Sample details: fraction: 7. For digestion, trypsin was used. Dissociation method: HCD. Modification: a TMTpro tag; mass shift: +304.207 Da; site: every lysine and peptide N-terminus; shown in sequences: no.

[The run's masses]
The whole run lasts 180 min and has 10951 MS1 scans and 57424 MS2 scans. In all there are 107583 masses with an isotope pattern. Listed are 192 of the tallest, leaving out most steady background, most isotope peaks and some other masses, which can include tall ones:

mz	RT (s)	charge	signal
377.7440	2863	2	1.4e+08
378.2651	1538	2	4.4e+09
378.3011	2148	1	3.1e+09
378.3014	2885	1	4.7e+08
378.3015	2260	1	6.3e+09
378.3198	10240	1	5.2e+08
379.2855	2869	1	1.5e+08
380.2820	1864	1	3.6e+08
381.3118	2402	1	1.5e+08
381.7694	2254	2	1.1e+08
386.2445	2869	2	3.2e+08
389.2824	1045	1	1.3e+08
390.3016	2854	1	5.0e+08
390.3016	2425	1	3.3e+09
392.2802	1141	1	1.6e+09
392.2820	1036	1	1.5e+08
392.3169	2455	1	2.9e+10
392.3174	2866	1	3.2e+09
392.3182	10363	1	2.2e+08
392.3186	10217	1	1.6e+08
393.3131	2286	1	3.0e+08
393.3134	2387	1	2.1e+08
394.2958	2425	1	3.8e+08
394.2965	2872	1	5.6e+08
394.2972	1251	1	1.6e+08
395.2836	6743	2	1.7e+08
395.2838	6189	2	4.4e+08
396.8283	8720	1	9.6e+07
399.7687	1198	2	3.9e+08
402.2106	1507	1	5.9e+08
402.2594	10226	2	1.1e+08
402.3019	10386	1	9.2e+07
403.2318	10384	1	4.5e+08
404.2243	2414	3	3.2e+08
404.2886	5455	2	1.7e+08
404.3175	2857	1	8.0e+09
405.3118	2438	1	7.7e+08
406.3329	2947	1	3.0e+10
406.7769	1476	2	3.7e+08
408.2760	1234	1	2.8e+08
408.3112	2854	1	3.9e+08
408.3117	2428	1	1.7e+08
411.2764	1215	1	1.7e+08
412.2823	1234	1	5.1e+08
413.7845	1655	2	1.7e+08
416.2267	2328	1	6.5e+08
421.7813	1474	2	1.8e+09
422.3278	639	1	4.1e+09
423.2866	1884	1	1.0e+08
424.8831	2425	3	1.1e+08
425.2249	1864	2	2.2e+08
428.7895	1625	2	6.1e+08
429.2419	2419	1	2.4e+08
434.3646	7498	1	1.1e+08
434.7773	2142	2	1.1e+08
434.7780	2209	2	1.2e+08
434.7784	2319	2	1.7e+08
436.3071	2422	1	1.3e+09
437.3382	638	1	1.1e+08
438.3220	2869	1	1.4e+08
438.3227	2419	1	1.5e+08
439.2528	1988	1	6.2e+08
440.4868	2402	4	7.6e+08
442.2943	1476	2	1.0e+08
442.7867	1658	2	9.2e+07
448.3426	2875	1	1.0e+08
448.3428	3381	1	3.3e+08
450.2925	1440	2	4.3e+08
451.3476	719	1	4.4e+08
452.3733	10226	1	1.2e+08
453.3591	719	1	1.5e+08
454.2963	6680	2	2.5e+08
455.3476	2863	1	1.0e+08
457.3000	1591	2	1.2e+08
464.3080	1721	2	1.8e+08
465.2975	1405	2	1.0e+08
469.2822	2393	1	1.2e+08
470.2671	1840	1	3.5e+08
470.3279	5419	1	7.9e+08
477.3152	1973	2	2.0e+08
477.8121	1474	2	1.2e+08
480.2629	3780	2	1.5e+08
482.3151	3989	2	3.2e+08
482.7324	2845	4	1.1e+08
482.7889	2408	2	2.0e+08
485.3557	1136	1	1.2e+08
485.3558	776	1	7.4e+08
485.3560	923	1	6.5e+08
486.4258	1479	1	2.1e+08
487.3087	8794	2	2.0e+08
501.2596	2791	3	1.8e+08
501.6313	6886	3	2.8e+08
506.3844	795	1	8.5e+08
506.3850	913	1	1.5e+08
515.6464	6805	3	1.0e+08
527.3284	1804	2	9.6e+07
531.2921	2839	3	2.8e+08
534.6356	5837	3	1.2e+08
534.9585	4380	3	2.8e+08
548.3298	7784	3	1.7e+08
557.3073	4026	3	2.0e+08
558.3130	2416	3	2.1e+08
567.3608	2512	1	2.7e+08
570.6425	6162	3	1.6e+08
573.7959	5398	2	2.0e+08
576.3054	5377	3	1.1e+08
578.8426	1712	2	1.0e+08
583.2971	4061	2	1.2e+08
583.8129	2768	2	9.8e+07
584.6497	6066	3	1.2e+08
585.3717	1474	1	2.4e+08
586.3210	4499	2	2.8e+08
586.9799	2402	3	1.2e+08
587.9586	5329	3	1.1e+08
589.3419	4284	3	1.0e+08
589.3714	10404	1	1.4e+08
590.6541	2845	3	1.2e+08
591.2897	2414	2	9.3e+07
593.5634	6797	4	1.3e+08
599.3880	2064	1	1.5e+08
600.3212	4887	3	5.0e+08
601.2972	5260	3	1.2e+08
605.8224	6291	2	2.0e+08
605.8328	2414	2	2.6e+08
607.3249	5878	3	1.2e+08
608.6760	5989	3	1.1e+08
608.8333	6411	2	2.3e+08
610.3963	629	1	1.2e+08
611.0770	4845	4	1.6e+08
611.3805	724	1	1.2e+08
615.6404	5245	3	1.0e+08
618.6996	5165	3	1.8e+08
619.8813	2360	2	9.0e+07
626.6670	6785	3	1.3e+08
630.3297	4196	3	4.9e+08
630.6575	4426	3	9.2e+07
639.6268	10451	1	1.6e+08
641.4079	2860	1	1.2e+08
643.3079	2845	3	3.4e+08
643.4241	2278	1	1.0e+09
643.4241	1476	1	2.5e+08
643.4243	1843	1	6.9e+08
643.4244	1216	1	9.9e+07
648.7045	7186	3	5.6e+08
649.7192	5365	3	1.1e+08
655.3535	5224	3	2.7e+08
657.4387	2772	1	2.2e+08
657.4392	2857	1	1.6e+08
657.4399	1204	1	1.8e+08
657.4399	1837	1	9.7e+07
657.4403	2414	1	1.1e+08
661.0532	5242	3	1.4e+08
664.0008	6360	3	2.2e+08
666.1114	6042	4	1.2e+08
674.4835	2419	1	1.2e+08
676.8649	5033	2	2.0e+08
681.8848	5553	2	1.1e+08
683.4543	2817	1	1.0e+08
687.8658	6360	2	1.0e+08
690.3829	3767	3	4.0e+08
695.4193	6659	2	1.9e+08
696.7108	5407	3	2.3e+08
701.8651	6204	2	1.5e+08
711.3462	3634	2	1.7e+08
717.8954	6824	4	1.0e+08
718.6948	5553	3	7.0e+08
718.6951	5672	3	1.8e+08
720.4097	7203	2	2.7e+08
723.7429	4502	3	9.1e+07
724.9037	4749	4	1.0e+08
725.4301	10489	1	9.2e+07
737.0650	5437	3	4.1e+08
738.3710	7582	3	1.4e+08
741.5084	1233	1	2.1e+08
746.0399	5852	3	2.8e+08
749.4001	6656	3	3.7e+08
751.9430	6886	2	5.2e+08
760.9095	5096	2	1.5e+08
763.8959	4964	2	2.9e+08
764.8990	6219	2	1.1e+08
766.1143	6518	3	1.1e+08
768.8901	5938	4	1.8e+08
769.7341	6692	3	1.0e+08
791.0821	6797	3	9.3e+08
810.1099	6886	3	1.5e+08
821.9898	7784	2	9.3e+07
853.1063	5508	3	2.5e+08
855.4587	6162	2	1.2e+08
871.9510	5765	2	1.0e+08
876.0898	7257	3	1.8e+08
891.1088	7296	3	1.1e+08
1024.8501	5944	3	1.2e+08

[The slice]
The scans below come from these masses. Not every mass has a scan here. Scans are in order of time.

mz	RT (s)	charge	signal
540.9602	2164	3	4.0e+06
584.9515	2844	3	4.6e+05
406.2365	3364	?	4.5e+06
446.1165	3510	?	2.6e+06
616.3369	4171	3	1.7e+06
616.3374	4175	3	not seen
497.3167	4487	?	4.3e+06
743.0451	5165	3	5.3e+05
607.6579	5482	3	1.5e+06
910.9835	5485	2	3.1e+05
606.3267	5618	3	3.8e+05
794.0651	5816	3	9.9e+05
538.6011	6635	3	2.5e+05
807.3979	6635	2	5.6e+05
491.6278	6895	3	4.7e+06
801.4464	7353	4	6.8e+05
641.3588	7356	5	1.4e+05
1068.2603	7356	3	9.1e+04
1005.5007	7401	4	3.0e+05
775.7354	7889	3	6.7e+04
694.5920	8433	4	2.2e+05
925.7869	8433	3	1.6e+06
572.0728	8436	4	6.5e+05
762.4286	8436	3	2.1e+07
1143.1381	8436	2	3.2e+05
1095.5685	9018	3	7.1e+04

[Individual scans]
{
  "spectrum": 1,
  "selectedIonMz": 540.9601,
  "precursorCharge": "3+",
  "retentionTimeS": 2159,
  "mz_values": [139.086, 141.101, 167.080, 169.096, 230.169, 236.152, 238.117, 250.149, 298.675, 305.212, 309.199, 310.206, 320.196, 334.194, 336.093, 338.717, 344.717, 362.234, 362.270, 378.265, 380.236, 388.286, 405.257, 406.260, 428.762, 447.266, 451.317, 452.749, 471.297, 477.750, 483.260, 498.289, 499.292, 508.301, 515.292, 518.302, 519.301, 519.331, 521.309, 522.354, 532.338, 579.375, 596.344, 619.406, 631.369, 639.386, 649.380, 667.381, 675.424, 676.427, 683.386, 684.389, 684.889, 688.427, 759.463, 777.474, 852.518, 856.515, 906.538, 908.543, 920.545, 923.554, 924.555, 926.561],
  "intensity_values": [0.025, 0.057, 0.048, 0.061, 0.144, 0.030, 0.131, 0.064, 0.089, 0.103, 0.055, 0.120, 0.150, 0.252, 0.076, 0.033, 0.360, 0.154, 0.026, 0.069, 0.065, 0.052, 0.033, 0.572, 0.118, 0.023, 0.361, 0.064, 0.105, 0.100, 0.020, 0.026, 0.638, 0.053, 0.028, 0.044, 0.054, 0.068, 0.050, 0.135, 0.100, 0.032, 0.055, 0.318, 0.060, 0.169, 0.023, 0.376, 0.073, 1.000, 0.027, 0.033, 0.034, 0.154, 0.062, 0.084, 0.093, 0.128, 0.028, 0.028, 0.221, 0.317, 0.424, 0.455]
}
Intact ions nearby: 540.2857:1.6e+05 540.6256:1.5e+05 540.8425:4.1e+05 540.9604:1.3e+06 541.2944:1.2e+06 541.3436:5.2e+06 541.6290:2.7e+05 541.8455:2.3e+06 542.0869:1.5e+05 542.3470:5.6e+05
Putative peptide: GHPAPAS[+79.9663]PAK
Probability: 99%
Close rivals: none in contention
Peak assignments: 451.317 (y1 +K); 522.354 (y2 +A); 619.406 (y3 +P); 310.206 (y3^2+); 477.750 (y6^2+ +PAS[+79.9663]); 362.234 (b1 +G); 499.292 (b2 +H); 250.149 (b2^2+); 596.344 (b3 +P); 298.675 (b3^2+); 667.381 (b4 +A); 334.194 (b4^2+); 688.427 (y4-H3PO4); 344.717 (y4-H3PO4^2+); 759.463 (y5-H3PO4); 380.236 (y5-H3PO4^2+); 856.515 (y6-H3PO4); 428.762 (y6-H3PO4^2+); 452.749 (b7-H3PO4^2+); 471.297 (a2); 639.386 (a4); 508.301 (precursor-H3PO4^3+); 141.101 (int. PA-CO); 169.096 (int. PA); 336.093 (int. PAS[+79.9663]); 305.212 (intact tag)

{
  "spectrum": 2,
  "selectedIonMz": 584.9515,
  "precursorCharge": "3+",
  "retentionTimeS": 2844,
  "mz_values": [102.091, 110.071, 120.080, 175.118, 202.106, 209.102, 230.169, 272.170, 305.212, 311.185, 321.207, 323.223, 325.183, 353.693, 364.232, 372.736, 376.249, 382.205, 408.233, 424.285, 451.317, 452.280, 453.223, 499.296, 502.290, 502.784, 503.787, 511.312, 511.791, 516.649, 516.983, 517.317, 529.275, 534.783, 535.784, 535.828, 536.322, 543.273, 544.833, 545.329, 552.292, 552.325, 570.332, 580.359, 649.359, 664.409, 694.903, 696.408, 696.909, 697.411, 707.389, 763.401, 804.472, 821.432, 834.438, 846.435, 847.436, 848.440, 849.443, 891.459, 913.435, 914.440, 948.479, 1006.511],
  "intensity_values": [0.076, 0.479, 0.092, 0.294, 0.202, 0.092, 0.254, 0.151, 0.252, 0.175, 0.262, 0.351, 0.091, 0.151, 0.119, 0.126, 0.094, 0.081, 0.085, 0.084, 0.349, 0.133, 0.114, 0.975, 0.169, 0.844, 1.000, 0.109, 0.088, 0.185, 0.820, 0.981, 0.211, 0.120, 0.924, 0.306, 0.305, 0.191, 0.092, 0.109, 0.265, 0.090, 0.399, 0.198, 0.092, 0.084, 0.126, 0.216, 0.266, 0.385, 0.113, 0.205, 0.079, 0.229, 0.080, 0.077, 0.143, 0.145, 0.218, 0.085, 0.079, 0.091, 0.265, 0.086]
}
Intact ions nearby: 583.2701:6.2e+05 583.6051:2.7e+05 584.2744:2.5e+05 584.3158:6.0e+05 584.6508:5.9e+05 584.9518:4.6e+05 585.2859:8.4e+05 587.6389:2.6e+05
Putative peptide: AGS[+79.9663]FGGAGGHAPGVAR
Probability: 99%
Close rivals: none in contention
Peak assignments: 175.118 (y1 +R); 499.296 (y5); 570.332 (y6 +A); 707.389 (y7 +H); 821.432 (y9 +GG); 1006.511 (y12 +GGA); 376.249 (b1 +A); 502.290 (b3-H3PO4); 649.359 (b4-H3PO4); 763.401 (b6-H3PO4); 834.438 (b7-H3PO4); 891.459 (b8-H3PO4); 948.479 (b9-H3PO4); 543.273 (b10-H3PO4^2+); 552.292 (precursor-H3PO4^3+); 325.183 (int. APGV); 110.071 (imm(H)); 120.080 (imm(F)); 305.212 (intact tag)

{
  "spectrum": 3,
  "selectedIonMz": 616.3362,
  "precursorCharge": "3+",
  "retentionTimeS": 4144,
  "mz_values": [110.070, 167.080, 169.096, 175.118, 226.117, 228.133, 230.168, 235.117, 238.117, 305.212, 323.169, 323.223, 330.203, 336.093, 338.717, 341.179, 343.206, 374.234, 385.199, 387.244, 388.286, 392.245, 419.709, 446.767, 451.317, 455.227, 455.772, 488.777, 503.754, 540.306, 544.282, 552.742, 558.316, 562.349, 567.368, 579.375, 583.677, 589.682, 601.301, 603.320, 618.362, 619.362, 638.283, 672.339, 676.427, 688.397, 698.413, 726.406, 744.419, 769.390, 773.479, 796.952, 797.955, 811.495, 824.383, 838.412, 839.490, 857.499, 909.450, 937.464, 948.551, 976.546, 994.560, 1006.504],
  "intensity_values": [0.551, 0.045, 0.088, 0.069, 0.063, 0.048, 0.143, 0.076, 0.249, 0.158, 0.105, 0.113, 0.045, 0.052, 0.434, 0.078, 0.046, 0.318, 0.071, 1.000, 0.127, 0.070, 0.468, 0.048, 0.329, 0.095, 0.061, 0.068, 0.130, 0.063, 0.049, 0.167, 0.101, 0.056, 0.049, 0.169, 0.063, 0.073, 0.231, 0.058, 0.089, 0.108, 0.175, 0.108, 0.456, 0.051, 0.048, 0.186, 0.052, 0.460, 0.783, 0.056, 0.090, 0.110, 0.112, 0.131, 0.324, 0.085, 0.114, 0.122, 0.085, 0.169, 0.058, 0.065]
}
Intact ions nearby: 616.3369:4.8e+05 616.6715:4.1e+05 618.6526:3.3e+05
Putative peptide: S[+79.9663]PSPALHPPQK
Probability: 90%
Close rivals: SPS[+79.9663]PALHPPQK, probability 10%
The peaks do not settle the modification site.
Peak assignments under the best match: 451.317 (y1 +K); 579.375 (y2 +Q); 676.427 (y3 +P); 338.717 (y3^2+); 773.479 (y4 +P); 387.244 (y4^2+); 455.772 (y5^2+ +H); 688.397 (y10^2+); 824.383 (b5); 937.464 (b6 +L); 562.349 (y2-NH3); 330.203 (y3-NH3^2+); 558.316 (b3-H3PO4); 638.283 (b3-H2O); 726.406 (b5-H3PO4); 839.490 (b6-H3PO4); 976.546 (b7-H3PO4); 488.777 (b7-H3PO4^2+); 583.677 (precursor-H3PO4^3+); 169.096 (int. PA); 226.117 (int. PQ); 235.117 (int. HP); 323.169 (int. PPQ); 603.320 (int. PSPALH); 110.070 (imm(H)); 305.212 (intact tag)

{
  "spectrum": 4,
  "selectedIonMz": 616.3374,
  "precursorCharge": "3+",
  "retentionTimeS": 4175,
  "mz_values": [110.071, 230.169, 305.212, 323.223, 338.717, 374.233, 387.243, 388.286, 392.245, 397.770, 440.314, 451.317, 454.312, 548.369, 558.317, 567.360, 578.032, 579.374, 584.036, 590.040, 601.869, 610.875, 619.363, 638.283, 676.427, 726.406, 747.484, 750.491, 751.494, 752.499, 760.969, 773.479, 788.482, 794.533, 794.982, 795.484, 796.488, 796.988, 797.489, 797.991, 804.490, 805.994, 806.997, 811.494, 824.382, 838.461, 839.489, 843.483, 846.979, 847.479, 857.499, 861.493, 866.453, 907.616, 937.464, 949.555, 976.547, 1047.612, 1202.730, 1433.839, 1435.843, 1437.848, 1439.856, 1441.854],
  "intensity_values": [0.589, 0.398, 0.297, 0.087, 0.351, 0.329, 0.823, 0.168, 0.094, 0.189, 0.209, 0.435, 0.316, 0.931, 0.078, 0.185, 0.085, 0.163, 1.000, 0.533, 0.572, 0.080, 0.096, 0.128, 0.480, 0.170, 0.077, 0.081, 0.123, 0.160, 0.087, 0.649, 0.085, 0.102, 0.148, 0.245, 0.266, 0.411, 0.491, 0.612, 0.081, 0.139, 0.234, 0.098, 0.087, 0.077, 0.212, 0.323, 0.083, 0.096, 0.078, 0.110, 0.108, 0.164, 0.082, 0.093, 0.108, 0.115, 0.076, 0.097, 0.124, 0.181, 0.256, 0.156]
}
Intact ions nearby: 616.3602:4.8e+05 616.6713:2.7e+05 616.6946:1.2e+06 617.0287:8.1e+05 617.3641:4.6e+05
Putative peptide: SPS[+79.9663]PALHPPQK
Probability: 45%
Close rivals: S[+79.9663]PSPALHPPQK, probability 45%
The peaks do not settle the modification site.
Peak assignments under the best match: 451.317 (y1 +K); 579.374 (y2 +Q); 676.427 (y3 +P); 338.717 (y3^2+); 773.479 (y4 +P); 387.243 (y4^2+); 392.245 (b1 +S); 824.382 (b5); 937.464 (b6 +L); 558.317 (b3-H3PO4); 638.283 (b3-H2O); 726.406 (b5-H3PO4); 839.489 (b6-H3PO4); 976.547 (b7-H3PO4); 110.071 (imm(H)); 305.212 (intact tag)

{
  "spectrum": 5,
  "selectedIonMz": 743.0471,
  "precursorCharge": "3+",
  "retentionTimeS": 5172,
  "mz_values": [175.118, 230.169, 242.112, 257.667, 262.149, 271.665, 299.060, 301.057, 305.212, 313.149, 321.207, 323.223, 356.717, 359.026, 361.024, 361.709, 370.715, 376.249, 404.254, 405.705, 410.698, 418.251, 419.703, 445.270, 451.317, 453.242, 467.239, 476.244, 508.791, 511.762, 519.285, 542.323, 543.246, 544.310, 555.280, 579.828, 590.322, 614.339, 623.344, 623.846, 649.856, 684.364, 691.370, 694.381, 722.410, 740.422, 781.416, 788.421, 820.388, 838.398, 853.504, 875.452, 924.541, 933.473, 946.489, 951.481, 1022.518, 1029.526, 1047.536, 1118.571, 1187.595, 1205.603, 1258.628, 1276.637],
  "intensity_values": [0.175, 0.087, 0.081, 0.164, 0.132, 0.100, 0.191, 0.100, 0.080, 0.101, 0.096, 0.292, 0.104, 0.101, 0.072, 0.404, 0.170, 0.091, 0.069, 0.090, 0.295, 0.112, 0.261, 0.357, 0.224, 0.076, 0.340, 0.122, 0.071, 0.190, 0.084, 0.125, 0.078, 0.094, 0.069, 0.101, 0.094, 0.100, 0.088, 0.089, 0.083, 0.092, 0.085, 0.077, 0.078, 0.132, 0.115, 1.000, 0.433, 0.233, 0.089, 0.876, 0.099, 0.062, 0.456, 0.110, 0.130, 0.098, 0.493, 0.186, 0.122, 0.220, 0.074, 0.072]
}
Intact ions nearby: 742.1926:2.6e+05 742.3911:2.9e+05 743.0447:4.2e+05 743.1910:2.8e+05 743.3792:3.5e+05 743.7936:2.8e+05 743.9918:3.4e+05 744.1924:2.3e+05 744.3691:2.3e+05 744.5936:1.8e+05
Putative peptide: AS[+79.9663]PPTLASATASPTATATAR
Probability: 99%
Close rivals: none in contention
Peak assignments: 175.118 (y1 +R); 519.285 (y5); 590.322 (y6 +A); 691.370 (y7 +T); 788.421 (y8 +P); 875.452 (y9 +S); 946.489 (y10 +A); 1047.536 (y11 +T); 1118.571 (y12 +A); 1205.603 (y13 +S); 1276.637 (y14 +A); 376.249 (b1 +A); 543.246 (b2 +S[+79.9663]); 838.398 (b5 +PPT); 951.481 (b6 +L); 1022.518 (b7 +A); 1029.526 (y11-H2O); 1187.595 (y13-H2O); 1258.628 (y14-H2O); 445.270 (b2-H3PO4); 542.323 (b3-H3PO4); 740.422 (b5-H3PO4); 820.388 (b5-H2O); 853.504 (b6-H3PO4); 933.473 (b6-H2O); 924.541 (b7-H3PO4); 305.212 (intact tag)

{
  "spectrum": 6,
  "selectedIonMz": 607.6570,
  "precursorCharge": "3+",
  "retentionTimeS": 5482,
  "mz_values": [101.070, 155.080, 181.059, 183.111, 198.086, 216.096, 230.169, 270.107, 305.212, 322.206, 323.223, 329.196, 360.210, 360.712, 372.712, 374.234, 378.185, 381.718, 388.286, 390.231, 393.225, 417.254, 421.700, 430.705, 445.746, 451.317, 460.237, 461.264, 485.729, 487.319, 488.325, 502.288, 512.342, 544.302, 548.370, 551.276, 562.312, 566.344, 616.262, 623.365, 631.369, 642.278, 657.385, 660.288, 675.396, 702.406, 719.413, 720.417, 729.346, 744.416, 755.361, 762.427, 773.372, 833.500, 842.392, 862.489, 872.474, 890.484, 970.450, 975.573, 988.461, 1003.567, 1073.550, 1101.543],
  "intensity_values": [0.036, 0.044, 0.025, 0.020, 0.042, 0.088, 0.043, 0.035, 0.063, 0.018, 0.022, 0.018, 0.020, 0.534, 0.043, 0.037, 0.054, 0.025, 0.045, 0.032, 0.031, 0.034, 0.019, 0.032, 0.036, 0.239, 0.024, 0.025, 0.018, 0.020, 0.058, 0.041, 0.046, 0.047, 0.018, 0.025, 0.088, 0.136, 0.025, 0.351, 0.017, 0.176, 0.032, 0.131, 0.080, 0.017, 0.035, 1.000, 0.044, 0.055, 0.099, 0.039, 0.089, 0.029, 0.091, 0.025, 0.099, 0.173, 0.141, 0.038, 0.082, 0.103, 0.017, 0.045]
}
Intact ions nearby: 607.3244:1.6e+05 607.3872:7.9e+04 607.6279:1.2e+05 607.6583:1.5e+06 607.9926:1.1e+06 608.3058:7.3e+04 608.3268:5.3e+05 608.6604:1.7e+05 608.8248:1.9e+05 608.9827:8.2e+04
Putative peptide: S[+79.9663]STLSQLPGDK
Probability: 85%
Close rivals: SS[+79.9663]TLSQLPGDK, probability 10%
The peaks do not settle the modification site.
Peak assignments under the best match: 451.317 (y1 +K); 566.344 (y2 +D); 623.365 (y3 +G); 720.417 (y4 +P); 360.712 (y4^2+); 833.500 (y5 +L); 417.254 (y5^2+); 660.288 (b3 +S[+79.9663]ST); 773.372 (b4 +L); 988.461 (b6 +SQ); 1101.543 (b7 +L); 702.406 (y4-H2O); 461.264 (b2-H3PO4); 562.312 (b3-H3PO4); 642.278 (b3-H2O); 675.396 (b4-H3PO4); 755.361 (b4-H2O); 762.427 (b5-H3PO4); 842.392 (b5-H2O); 890.484 (b6-H3PO4); 970.450 (b6-H2O); 1003.567 (b7-H3PO4); 1073.550 (a7); 155.080 (int. PG); 198.086 (int. SQ-H2O); 216.096 (int. SQ); 270.107 (int. PGD); 101.070 (imm(Q)); 305.212 (intact tag)

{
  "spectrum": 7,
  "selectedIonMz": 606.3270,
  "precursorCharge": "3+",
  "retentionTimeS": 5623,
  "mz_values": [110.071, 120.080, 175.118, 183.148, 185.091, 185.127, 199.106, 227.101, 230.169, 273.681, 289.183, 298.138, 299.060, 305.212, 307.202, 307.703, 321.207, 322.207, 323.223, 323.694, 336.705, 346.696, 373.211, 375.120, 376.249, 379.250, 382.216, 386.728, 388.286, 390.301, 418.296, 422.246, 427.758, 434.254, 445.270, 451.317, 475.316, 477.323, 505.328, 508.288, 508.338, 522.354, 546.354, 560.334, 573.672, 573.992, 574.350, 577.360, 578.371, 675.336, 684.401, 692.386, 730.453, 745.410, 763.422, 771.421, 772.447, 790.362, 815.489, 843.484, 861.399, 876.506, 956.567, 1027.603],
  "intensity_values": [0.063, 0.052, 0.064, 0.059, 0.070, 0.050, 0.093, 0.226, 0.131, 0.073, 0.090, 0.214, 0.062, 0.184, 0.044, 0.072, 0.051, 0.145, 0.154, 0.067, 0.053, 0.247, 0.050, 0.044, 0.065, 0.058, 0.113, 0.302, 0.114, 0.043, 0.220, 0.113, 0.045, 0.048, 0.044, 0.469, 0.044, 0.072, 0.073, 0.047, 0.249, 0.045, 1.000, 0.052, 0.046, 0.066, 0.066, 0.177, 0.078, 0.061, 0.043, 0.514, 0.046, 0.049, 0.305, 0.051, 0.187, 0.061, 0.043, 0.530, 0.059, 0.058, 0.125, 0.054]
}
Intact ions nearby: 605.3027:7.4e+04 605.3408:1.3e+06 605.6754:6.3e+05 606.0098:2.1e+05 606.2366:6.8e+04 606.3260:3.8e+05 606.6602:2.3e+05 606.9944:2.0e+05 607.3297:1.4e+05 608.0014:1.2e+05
Putative peptide: LQPEALADS[+79.9663]GK
Probability: 99%
Close rivals: none in contention
Peak assignments: 451.317 (y1 +K); 508.338 (y2 +G); 675.336 (y3 +S[+79.9663]); 790.362 (y4 +D); 861.399 (y5 +A); 418.296 (b1 +L); 546.354 (b2 +Q); 772.447 (b4 +PE); 843.484 (b5 +A); 956.567 (b6 +L); 1027.603 (b7 +A); 577.360 (y3-H3PO4); 289.183 (y3-H3PO4^2+); 692.386 (y4-H3PO4); 346.696 (y4-H3PO4^2+); 763.422 (y5-H3PO4); 382.216 (y5-H3PO4^2+); 876.506 (y6-H3PO4); 390.301 (a1); 815.489 (a5); 185.127 (int. AL); 199.106 (int. PE-CO); 227.101 (int. PE); 298.138 (int. PEA); 305.212 (intact tag)

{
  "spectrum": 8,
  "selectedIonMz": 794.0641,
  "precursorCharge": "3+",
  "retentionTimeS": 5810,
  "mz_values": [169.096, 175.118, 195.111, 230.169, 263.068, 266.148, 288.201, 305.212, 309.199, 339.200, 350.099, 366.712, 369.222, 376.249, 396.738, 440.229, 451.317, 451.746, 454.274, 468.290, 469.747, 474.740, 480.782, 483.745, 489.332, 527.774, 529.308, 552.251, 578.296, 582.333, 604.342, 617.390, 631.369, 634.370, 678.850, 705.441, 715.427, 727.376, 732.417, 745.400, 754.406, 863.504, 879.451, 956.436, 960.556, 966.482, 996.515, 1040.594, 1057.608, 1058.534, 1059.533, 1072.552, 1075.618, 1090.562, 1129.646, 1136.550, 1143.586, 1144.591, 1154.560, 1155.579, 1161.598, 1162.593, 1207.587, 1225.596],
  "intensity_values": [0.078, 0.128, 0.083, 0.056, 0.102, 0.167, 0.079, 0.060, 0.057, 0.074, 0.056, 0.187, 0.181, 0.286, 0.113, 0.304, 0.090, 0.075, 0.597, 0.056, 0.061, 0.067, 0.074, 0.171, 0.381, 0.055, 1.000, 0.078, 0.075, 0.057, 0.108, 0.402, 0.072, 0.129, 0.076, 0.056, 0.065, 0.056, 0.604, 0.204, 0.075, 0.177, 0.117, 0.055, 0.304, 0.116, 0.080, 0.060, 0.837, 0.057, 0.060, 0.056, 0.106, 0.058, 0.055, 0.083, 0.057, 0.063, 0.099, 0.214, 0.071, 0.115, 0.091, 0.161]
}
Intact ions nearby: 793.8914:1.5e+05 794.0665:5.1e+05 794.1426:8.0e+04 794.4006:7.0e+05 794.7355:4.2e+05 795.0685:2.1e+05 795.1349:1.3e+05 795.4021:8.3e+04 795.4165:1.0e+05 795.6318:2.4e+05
Putative peptide: ALQDM[+15.9949]SSTAPPAPLQPS[+79.9663]IR
Probability: 98%
Close rivals: none in contention
Peak assignments: 175.118 (y1 +R); 288.201 (y2 +I); 552.251 (y4 +PS[+79.9663]); 1058.534 (y9); 1155.579 (y10 +P); 578.296 (y10^2+); 376.249 (b1 +A); 489.332 (b2 +L); 617.390 (b3 +Q); 732.417 (b4 +D); 879.451 (b5 +M[+15.9949]); 966.482 (b6 +S); 1154.560 (b8 +ST); 1225.596 (b9 +A); 454.274 (y4-H3PO4); 582.333 (y5-H3PO4); 396.738 (y7-H3PO4^2+); 863.504 (y8-H3PO4); 960.556 (y9-H3PO4); 480.782 (y9-H3PO4^2+); 1057.608 (y10-H3PO4); 529.308 (y10-H3PO4^2+); 1090.562 (b8-CH4SO); 1136.550 (b8-H2O); 1161.598 (b9-CH4SO); 1207.587 (b9-H2O); 169.096 (int. AP); 195.111 (int. PP); 263.068 (int. DM[+15.9949]); 266.148 (int. APP); 339.200 (int. PLQ); 350.099 (int. DM[+15.9949]S); 604.342 (int. PPAPLQ); 305.212 (intact tag); 1059.533 (y9 iso1)

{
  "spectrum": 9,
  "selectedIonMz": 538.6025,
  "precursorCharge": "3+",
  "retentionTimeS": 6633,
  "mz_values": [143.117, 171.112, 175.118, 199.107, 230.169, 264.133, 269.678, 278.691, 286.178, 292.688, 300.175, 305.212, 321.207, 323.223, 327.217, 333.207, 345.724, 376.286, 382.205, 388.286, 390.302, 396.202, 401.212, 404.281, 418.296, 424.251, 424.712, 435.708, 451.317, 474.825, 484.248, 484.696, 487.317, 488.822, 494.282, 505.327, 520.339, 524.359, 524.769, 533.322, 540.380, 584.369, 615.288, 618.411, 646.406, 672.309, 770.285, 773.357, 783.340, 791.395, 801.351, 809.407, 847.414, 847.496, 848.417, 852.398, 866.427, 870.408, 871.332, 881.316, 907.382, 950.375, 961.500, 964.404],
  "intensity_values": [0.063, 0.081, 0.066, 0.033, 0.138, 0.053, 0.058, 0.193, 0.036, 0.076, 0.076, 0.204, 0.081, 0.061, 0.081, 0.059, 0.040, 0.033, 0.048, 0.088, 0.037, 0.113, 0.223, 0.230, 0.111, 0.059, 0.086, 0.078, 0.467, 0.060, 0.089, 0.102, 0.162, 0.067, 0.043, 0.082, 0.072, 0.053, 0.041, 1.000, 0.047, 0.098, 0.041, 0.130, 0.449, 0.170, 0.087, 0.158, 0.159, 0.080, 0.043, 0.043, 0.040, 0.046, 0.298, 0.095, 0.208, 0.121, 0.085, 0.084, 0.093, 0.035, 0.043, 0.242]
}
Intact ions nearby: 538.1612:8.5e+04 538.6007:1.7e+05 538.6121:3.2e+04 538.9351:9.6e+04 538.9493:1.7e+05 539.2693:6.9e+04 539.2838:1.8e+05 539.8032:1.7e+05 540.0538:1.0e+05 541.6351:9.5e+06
Putative peptide: LDIPTGMT[+79.9663]PER
Probability: 99%
Close rivals: none in contention
Peak assignments: 175.118 (y1 +R); 401.212 (y3 +PE); 770.285 (y6 +GMT[+79.9663]); 871.332 (y7 +T); 484.696 (y8^2+ +P); 418.296 (b1 +L); 533.322 (b2 +D); 646.406 (b3 +I); 484.248 (y4-H3PO4); 615.288 (y5-H3PO4); 672.309 (y6-H3PO4); 773.357 (y7-H3PO4); 870.408 (y8-H3PO4); 950.375 (y8-H2O); 435.708 (y8-H3PO4^2+); 390.302 (a1); 505.327 (a2); 618.411 (a3); 171.112 (int. PT-CO); 199.107 (int. PT); 305.212 (intact tag)

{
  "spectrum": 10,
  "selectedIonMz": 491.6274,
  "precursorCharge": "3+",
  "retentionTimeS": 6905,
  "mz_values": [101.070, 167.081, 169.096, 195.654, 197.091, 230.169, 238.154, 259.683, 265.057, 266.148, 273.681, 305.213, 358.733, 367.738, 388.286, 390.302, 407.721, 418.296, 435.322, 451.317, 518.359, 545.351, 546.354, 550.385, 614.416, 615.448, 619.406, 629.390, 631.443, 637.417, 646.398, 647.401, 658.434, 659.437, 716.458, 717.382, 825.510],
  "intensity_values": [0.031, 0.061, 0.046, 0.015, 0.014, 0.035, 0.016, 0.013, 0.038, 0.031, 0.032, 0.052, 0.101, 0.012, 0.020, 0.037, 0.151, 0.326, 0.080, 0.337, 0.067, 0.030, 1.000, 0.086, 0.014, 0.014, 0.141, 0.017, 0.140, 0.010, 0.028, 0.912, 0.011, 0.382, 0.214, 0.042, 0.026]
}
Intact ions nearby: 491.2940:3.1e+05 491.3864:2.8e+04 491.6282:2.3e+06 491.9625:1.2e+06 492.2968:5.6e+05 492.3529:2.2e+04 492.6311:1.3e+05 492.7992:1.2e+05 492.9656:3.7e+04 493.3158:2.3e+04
Putative peptide: LQIPS[+79.9663]VK
Probability: 99%
Close rivals: none in contention
Peak assignments: 451.317 (y1 +K); 550.385 (y2 +V); 717.382 (y3 +S[+79.9663]); 407.721 (y4^2+ +P); 418.296 (b1 +L); 546.354 (b2 +Q); 659.437 (b3 +I); 619.406 (y3-H3PO4); 716.458 (y4-H3PO4); 358.733 (y4-H3PO4^2+); 825.510 (b5-H3PO4); 390.302 (a1); 518.359 (a2); 631.443 (a3); 265.057 (int. PS[+79.9663]); 101.070 (imm(Q)); 305.213 (intact tag)

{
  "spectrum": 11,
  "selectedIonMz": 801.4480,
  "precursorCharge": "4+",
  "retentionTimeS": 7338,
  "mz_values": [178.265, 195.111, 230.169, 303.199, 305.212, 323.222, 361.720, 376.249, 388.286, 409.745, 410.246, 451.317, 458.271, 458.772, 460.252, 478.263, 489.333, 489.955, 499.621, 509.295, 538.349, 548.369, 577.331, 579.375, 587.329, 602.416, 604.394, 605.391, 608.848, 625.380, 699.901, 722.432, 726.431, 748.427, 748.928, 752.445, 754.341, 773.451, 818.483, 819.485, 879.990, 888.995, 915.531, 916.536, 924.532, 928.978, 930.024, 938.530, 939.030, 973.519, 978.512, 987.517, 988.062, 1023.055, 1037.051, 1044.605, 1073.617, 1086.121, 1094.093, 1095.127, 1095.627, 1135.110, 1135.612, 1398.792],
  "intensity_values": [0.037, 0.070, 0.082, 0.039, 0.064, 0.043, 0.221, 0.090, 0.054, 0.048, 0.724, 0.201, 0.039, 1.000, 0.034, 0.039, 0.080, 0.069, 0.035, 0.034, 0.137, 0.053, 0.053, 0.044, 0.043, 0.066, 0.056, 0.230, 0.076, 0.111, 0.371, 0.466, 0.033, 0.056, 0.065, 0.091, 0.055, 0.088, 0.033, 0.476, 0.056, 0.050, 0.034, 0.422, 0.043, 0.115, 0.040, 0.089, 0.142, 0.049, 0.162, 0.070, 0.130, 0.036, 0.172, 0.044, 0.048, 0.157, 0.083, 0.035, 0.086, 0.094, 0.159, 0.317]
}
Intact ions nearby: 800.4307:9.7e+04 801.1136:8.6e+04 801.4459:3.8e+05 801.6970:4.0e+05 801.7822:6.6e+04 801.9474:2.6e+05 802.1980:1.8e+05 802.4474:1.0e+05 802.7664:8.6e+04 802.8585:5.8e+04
Putative peptide: AILSEQNRIS[+79.9663]PPPSVVLTPPPSSK
Probability: 95%
Close rivals: none in contention
Peak assignments: 451.317 (y1 +K); 538.349 (y2 +S); 625.380 (y3 +S); 722.432 (y4 +P); 361.720 (y4^2+); 819.485 (y5 +P); 410.246 (y5^2+); 916.536 (y6 +P); 458.772 (y6^2+); 509.295 (y7^2+ +T); 376.249 (b1 +A); 489.333 (b2 +I); 602.416 (b3 +L); 818.483 (b5 +SE); 608.848 (b8^2+ +QNR); 987.517 (b15^2+); 1037.051 (b16^2+ +V); 1398.792 (b10-H3PO4); 699.901 (b10-H3PO4^2+); 748.427 (b11-H3PO4^2+); 888.995 (b14-H3PO4^2+); 928.978 (b14-H2O^2+); 938.530 (b15-H3PO4^2+); 978.512 (b15-H2O^2+); 988.062 (b16-H3PO4^2+); 1044.605 (b17-H3PO4^2+); 1095.127 (b18-H3PO4^2+); 1135.110 (b18-H2O^2+); 1135.612 (b18-NH3^2+); 195.111 (int. PP); 478.263 (int. PPPSV); 577.331 (int. PPPSVV); 305.212 (intact tag); 748.928 (b11-H3PO4^2+ iso1); 939.030 (b15-H3PO4^2+ iso1); 1095.627 (b18-H3PO4^2+ iso1)

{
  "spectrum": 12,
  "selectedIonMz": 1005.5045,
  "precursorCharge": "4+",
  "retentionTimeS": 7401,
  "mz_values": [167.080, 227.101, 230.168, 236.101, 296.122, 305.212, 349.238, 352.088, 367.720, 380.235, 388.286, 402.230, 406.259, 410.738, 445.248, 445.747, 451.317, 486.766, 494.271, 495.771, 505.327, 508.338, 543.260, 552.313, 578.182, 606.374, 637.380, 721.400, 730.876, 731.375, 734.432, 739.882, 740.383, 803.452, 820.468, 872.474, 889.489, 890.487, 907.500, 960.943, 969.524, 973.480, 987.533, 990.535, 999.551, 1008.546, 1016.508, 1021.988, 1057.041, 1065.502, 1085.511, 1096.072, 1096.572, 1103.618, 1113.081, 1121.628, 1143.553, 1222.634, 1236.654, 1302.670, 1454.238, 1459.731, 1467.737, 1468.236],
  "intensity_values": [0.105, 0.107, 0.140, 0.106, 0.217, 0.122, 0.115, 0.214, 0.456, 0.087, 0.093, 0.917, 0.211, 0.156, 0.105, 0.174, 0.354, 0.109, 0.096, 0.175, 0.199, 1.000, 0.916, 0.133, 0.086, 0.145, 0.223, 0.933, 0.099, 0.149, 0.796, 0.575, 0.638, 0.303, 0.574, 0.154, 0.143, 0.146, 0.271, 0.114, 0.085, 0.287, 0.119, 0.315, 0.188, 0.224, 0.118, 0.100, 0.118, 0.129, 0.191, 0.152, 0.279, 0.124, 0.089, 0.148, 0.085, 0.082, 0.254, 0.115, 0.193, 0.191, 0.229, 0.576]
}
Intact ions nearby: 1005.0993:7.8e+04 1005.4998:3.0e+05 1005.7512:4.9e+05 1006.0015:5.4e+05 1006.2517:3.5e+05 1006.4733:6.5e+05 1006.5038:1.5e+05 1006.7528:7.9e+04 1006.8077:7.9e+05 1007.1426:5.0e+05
Putative peptide: TVTDVSTIDGNAAELVSGRPLSDTTEPSS[+79.9663]PEGK
Probability: 99%
Close rivals: none in contention
Peak assignments: 451.317 (y1 +K); 508.338 (y2 +G); 637.380 (y3 +E); 734.432 (y4 +P); 367.720 (y4^2+); 1085.511 (y7 +PSS[+79.9663]); 543.260 (y7^2+); 406.259 (b1 +T); 505.327 (b2 +V); 606.374 (b3 +T); 721.400 (b4 +D); 820.468 (b5 +V); 907.500 (b6 +S); 1008.546 (b7 +T); 1121.628 (b8 +I); 1236.654 (b9 +D); 1096.072 (b19^2+); 1467.737 (b26^2+); 803.452 (y5-H3PO4); 402.230 (y5-H3PO4^2+); 890.487 (y6-H3PO4); 445.747 (y6-H3PO4^2+); 987.533 (y7-H3PO4); 494.271 (y7-H3PO4^2+); 889.489 (b6-H2O); 990.535 (b7-H2O); 1103.618 (b8-H2O); 227.101 (int. EP); 352.088 (int. PSS[+79.9663]); 578.182 (int. PSS[+79.9663]PE); 305.212 (intact tag); 1096.572 (b19^2+ iso1); 1468.236 (b26^2+ iso1)

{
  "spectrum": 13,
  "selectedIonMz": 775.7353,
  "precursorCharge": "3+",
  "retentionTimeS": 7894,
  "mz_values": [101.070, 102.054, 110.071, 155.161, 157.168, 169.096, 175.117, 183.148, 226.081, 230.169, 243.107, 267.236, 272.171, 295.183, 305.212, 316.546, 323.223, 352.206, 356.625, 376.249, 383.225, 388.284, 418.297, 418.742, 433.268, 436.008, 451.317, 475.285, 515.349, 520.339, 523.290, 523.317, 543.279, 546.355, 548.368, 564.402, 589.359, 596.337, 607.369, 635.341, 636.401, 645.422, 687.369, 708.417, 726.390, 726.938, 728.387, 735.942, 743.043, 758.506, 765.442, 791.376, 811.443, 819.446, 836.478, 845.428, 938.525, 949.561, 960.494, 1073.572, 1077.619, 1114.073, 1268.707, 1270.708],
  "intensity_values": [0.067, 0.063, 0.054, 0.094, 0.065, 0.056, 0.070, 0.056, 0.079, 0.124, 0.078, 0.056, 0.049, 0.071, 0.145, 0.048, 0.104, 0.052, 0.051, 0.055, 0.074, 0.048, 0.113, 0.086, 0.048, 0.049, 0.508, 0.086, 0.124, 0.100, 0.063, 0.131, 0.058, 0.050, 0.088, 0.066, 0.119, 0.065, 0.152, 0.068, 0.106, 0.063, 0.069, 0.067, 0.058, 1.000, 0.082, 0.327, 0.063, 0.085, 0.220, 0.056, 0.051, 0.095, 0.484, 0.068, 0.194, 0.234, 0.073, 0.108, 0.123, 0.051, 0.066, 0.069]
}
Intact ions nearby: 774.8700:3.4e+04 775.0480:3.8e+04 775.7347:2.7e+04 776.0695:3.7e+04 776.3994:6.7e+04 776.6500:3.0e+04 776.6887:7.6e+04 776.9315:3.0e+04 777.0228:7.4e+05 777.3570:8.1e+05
Putative peptide: AFLEALQNQAETSS[+79.9663]K
Probability: 85%
Close rivals: AFLEALQNQAETS[+79.9663]SK, probability 10%
The peaks do not settle the modification site.
Peak assignments under the best match: 451.317 (y1 +K); 376.249 (b1 +A); 523.317 (b2 +F); 636.401 (b3 +L); 765.442 (b4 +E); 836.478 (b5 +A); 949.561 (b6 +L); 1077.619 (b7 +Q); 520.339 (y2-H3PO4); 607.369 (y3-H3PO4); 708.417 (y4-H3PO4); 101.070 (imm(Q)); 102.054 (imm(E)); 305.212 (intact tag)

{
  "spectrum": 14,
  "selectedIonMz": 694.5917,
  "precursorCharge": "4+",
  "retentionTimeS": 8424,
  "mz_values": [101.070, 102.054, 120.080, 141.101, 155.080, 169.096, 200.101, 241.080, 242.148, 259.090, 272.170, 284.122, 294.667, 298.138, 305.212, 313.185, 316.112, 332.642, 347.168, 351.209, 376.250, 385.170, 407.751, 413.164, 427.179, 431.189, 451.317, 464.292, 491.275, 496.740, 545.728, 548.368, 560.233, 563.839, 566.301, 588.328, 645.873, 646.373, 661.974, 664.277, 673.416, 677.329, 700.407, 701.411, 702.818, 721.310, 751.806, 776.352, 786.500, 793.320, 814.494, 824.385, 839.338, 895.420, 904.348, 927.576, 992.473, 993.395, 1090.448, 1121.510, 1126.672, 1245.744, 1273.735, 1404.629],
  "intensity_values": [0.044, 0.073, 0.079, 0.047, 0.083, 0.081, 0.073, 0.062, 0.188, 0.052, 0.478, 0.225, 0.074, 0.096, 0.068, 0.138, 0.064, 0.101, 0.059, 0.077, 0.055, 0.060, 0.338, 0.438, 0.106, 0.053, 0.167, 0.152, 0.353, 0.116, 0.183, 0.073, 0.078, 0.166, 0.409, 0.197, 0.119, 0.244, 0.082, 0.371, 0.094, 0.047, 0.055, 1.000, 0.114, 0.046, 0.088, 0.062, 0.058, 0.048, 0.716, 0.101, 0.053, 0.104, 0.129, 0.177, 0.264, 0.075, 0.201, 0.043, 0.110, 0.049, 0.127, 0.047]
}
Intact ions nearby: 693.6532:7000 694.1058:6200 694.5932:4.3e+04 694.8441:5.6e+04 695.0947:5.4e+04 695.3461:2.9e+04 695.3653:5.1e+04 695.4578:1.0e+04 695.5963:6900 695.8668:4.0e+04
Putative peptide: ADPLILQAFPGEEPAEEPQS[+79.9663]PR
Probability: 98%
Close rivals: none in contention
Peak assignments: 272.170 (y2 +PR); 664.277 (y5 +PQS[+79.9663]); 332.642 (y5^2+); 793.320 (y6 +E); 993.395 (y8 +AE); 1090.448 (y9 +P); 545.728 (y9^2+); 751.806 (y13^2+); 376.250 (b1 +A); 491.275 (b2 +D); 588.328 (b3 +P); 701.411 (b4 +L); 814.494 (b5 +I); 927.576 (b6 +L); 1126.672 (b8 +QA); 1273.735 (b9 +F); 566.301 (y5-H3PO4); 824.385 (y7-H3PO4); 904.348 (y7-H2O); 895.420 (y8-H3PO4); 992.473 (y9-H3PO4); 496.740 (y9-H3PO4^2+); 1121.510 (y10-H3PO4); 1404.629 (y13-H3PO4); 702.818 (y13-H3PO4^2+); 776.352 (y14-H3PO4^2+); 673.416 (a4); 786.500 (a5); 1245.744 (a9); 141.101 (int. PA-CO); 155.080 (int. PG); 169.096 (int. PA); 200.101 (int. QA); 241.080 (int. EE-H2O); 242.148 (int. LQ); 259.090 (int. EE); 284.122 (int. PGE); 298.138 (int. EPA); 313.185 (int. LQA); 316.112 (int. GEE); 347.168 (int. QAF); 413.164 (int. PGEE); 427.179 (int. EEPA); 431.189 (int. FPGE); 101.070 (imm(Q)); 102.054 (imm(E)); 120.080 (imm(F)); 305.212 (intact tag)

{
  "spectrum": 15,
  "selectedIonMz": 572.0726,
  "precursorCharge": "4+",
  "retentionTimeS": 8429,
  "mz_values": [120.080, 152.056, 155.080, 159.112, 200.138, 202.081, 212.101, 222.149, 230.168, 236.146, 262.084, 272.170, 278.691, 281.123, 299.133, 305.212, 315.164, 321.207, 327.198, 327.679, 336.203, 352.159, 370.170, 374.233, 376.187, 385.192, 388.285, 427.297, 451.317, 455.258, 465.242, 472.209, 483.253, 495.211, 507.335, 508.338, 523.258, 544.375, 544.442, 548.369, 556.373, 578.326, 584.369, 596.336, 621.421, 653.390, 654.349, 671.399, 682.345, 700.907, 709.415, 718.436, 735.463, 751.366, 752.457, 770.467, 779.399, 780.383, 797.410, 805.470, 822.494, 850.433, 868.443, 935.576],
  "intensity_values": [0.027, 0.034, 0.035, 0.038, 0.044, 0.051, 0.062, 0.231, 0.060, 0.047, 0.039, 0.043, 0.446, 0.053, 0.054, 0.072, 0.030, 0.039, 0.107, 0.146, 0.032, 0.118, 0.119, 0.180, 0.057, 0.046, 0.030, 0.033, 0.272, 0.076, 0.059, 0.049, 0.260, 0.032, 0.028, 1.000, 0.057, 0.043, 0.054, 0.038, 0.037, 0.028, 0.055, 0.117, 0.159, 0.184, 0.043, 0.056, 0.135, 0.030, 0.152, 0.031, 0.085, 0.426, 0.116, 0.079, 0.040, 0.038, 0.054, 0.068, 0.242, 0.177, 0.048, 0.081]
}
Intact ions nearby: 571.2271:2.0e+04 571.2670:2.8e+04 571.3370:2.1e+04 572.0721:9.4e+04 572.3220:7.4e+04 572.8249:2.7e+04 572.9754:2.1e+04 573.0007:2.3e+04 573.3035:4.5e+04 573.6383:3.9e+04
Putative peptide: S[+79.9663]PISVPGGSALISNLGK
Probability: 99%
Close rivals: none in contention
Peak assignments: 451.317 (y1 +K); 508.338 (y2 +G); 621.421 (y3 +L); 735.463 (y4 +N); 822.494 (y5 +S); 935.576 (y6 +I); 709.415 (y12^2+); 472.209 (b1 +S[+79.9663]); 682.345 (b3 +PI); 868.443 (b5 +SV); 718.436 (y4-NH3); 805.470 (y5-NH3); 700.907 (y12-NH3^2+); 584.369 (b3-H3PO4); 671.399 (b4-H3PO4); 751.366 (b4-H2O); 770.467 (b5-H3PO4); 850.433 (b5-H2O); 654.349 (a3); 155.080 (int. PG); 202.081 (int. SN); 212.101 (int. PGG); 299.133 (int. PGGS); 315.164 (int. ISN); 370.170 (int. PGGSA); 483.253 (int. PGGSAL); 305.212 (intact tag)

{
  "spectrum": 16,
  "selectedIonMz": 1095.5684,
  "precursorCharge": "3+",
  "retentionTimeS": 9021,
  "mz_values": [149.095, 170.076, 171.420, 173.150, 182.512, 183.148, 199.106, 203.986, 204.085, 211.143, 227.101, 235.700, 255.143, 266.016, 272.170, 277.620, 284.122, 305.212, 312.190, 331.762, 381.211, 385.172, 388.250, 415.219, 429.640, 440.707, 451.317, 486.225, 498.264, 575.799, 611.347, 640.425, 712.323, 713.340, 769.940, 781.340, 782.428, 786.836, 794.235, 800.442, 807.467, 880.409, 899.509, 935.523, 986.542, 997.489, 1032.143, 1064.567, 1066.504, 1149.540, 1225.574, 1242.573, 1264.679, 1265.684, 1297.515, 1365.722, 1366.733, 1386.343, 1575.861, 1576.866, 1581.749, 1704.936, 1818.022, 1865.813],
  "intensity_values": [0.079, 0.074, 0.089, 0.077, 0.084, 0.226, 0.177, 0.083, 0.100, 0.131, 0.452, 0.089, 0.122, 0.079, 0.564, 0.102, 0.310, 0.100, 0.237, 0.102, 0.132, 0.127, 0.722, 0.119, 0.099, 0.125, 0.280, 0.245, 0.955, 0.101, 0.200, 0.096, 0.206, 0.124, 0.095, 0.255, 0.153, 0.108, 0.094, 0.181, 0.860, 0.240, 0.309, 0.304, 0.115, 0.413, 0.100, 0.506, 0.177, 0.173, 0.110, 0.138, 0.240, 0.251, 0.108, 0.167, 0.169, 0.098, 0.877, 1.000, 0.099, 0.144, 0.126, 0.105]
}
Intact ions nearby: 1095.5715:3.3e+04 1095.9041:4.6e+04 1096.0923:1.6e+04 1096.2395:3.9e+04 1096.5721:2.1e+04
Putative peptide: T[+79.9663]PESVVSTGPELQPLTSIEQPVIPEPR
Probability: 99%
Close rivals: none in contention
Peak assignments: 272.170 (y2 +PR); 498.264 (y4 +PE); 611.347 (y5 +I); 807.467 (y7 +PV); 935.523 (y8 +Q); 1064.567 (y9 +E); 1264.679 (y11 +SI); 1365.722 (y12 +T); 1575.861 (y14 +PL); 486.225 (b1 +T[+79.9663]); 712.323 (b3 +PE); 997.489 (b6 +SVV); 1581.749 (b12); 255.143 (y2-NH3); 781.340 (b4-H2O); 800.442 (b5-H3PO4); 880.409 (b5-H2O); 899.509 (b6-H3PO4); 986.542 (b7-H3PO4); 1066.504 (b7-H2O); 183.148 (int. PL-CO); 199.106 (int. PE-CO); 211.143 (int. PL); 227.101 (int. PE); 284.122 (int. GPE); 312.190 (int. PLT); 385.172 (int. TGPE); 305.212 (intact tag); 1265.684 (y11 iso1); 1366.733 (y12 iso1); 1576.866 (y14 iso1)

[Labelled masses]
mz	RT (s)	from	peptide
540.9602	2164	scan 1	GHPAPAS[+79.9663]PAK
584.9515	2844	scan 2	AGS[+79.9663]FGGAGGHAPGVAR
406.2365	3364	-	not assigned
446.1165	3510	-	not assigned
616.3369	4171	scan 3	S[+79.9663]PSPALHPPQK (site uncertain)
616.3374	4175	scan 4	SPS[+79.9663]PALHPPQK (site uncertain)
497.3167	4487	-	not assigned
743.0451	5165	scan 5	AS[+79.9663]PPTLASATASPTATATAR
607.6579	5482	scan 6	S[+79.9663]STLSQLPGDK (site uncertain)
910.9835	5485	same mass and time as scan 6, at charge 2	S[+79.9663]STLSQLPGDK (site uncertain)
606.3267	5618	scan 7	LQPEALADS[+79.9663]GK
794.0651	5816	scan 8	ALQDM[+15.9949]SSTAPPAPLQPS[+79.9663]IR
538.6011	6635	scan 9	LDIPTGMT[+79.9663]PER
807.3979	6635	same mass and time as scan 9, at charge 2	LDIPTGMT[+79.9663]PER
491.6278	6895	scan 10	LQIPS[+79.9663]VK
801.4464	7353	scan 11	AILSEQNRIS[+79.9663]PPPSVVLTPPPSSK
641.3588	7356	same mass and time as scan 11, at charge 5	AILSEQNRIS[+79.9663]PPPSVVLTPPPSSK
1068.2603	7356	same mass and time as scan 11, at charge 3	AILSEQNRIS[+79.9663]PPPSVVLTPPPSSK
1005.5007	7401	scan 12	TVTDVSTIDGNAAELVSGRPLSDTTEPSS[+79.9663]PEGK
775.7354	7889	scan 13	AFLEALQNQAETSS[+79.9663]K (site uncertain)
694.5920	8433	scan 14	ADPLILQAFPGEEPAEEPQS[+79.9663]PR
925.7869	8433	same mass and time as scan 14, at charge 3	ADPLILQAFPGEEPAEEPQS[+79.9663]PR
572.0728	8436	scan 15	S[+79.9663]PISVPGGSALISNLGK
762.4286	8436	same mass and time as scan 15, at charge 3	S[+79.9663]PISVPGGSALISNLGK
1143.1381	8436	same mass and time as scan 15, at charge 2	S[+79.9663]PISVPGGSALISNLGK
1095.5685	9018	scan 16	T[+79.9663]PESVVSTGPELQPLTSIEQPVIPEPR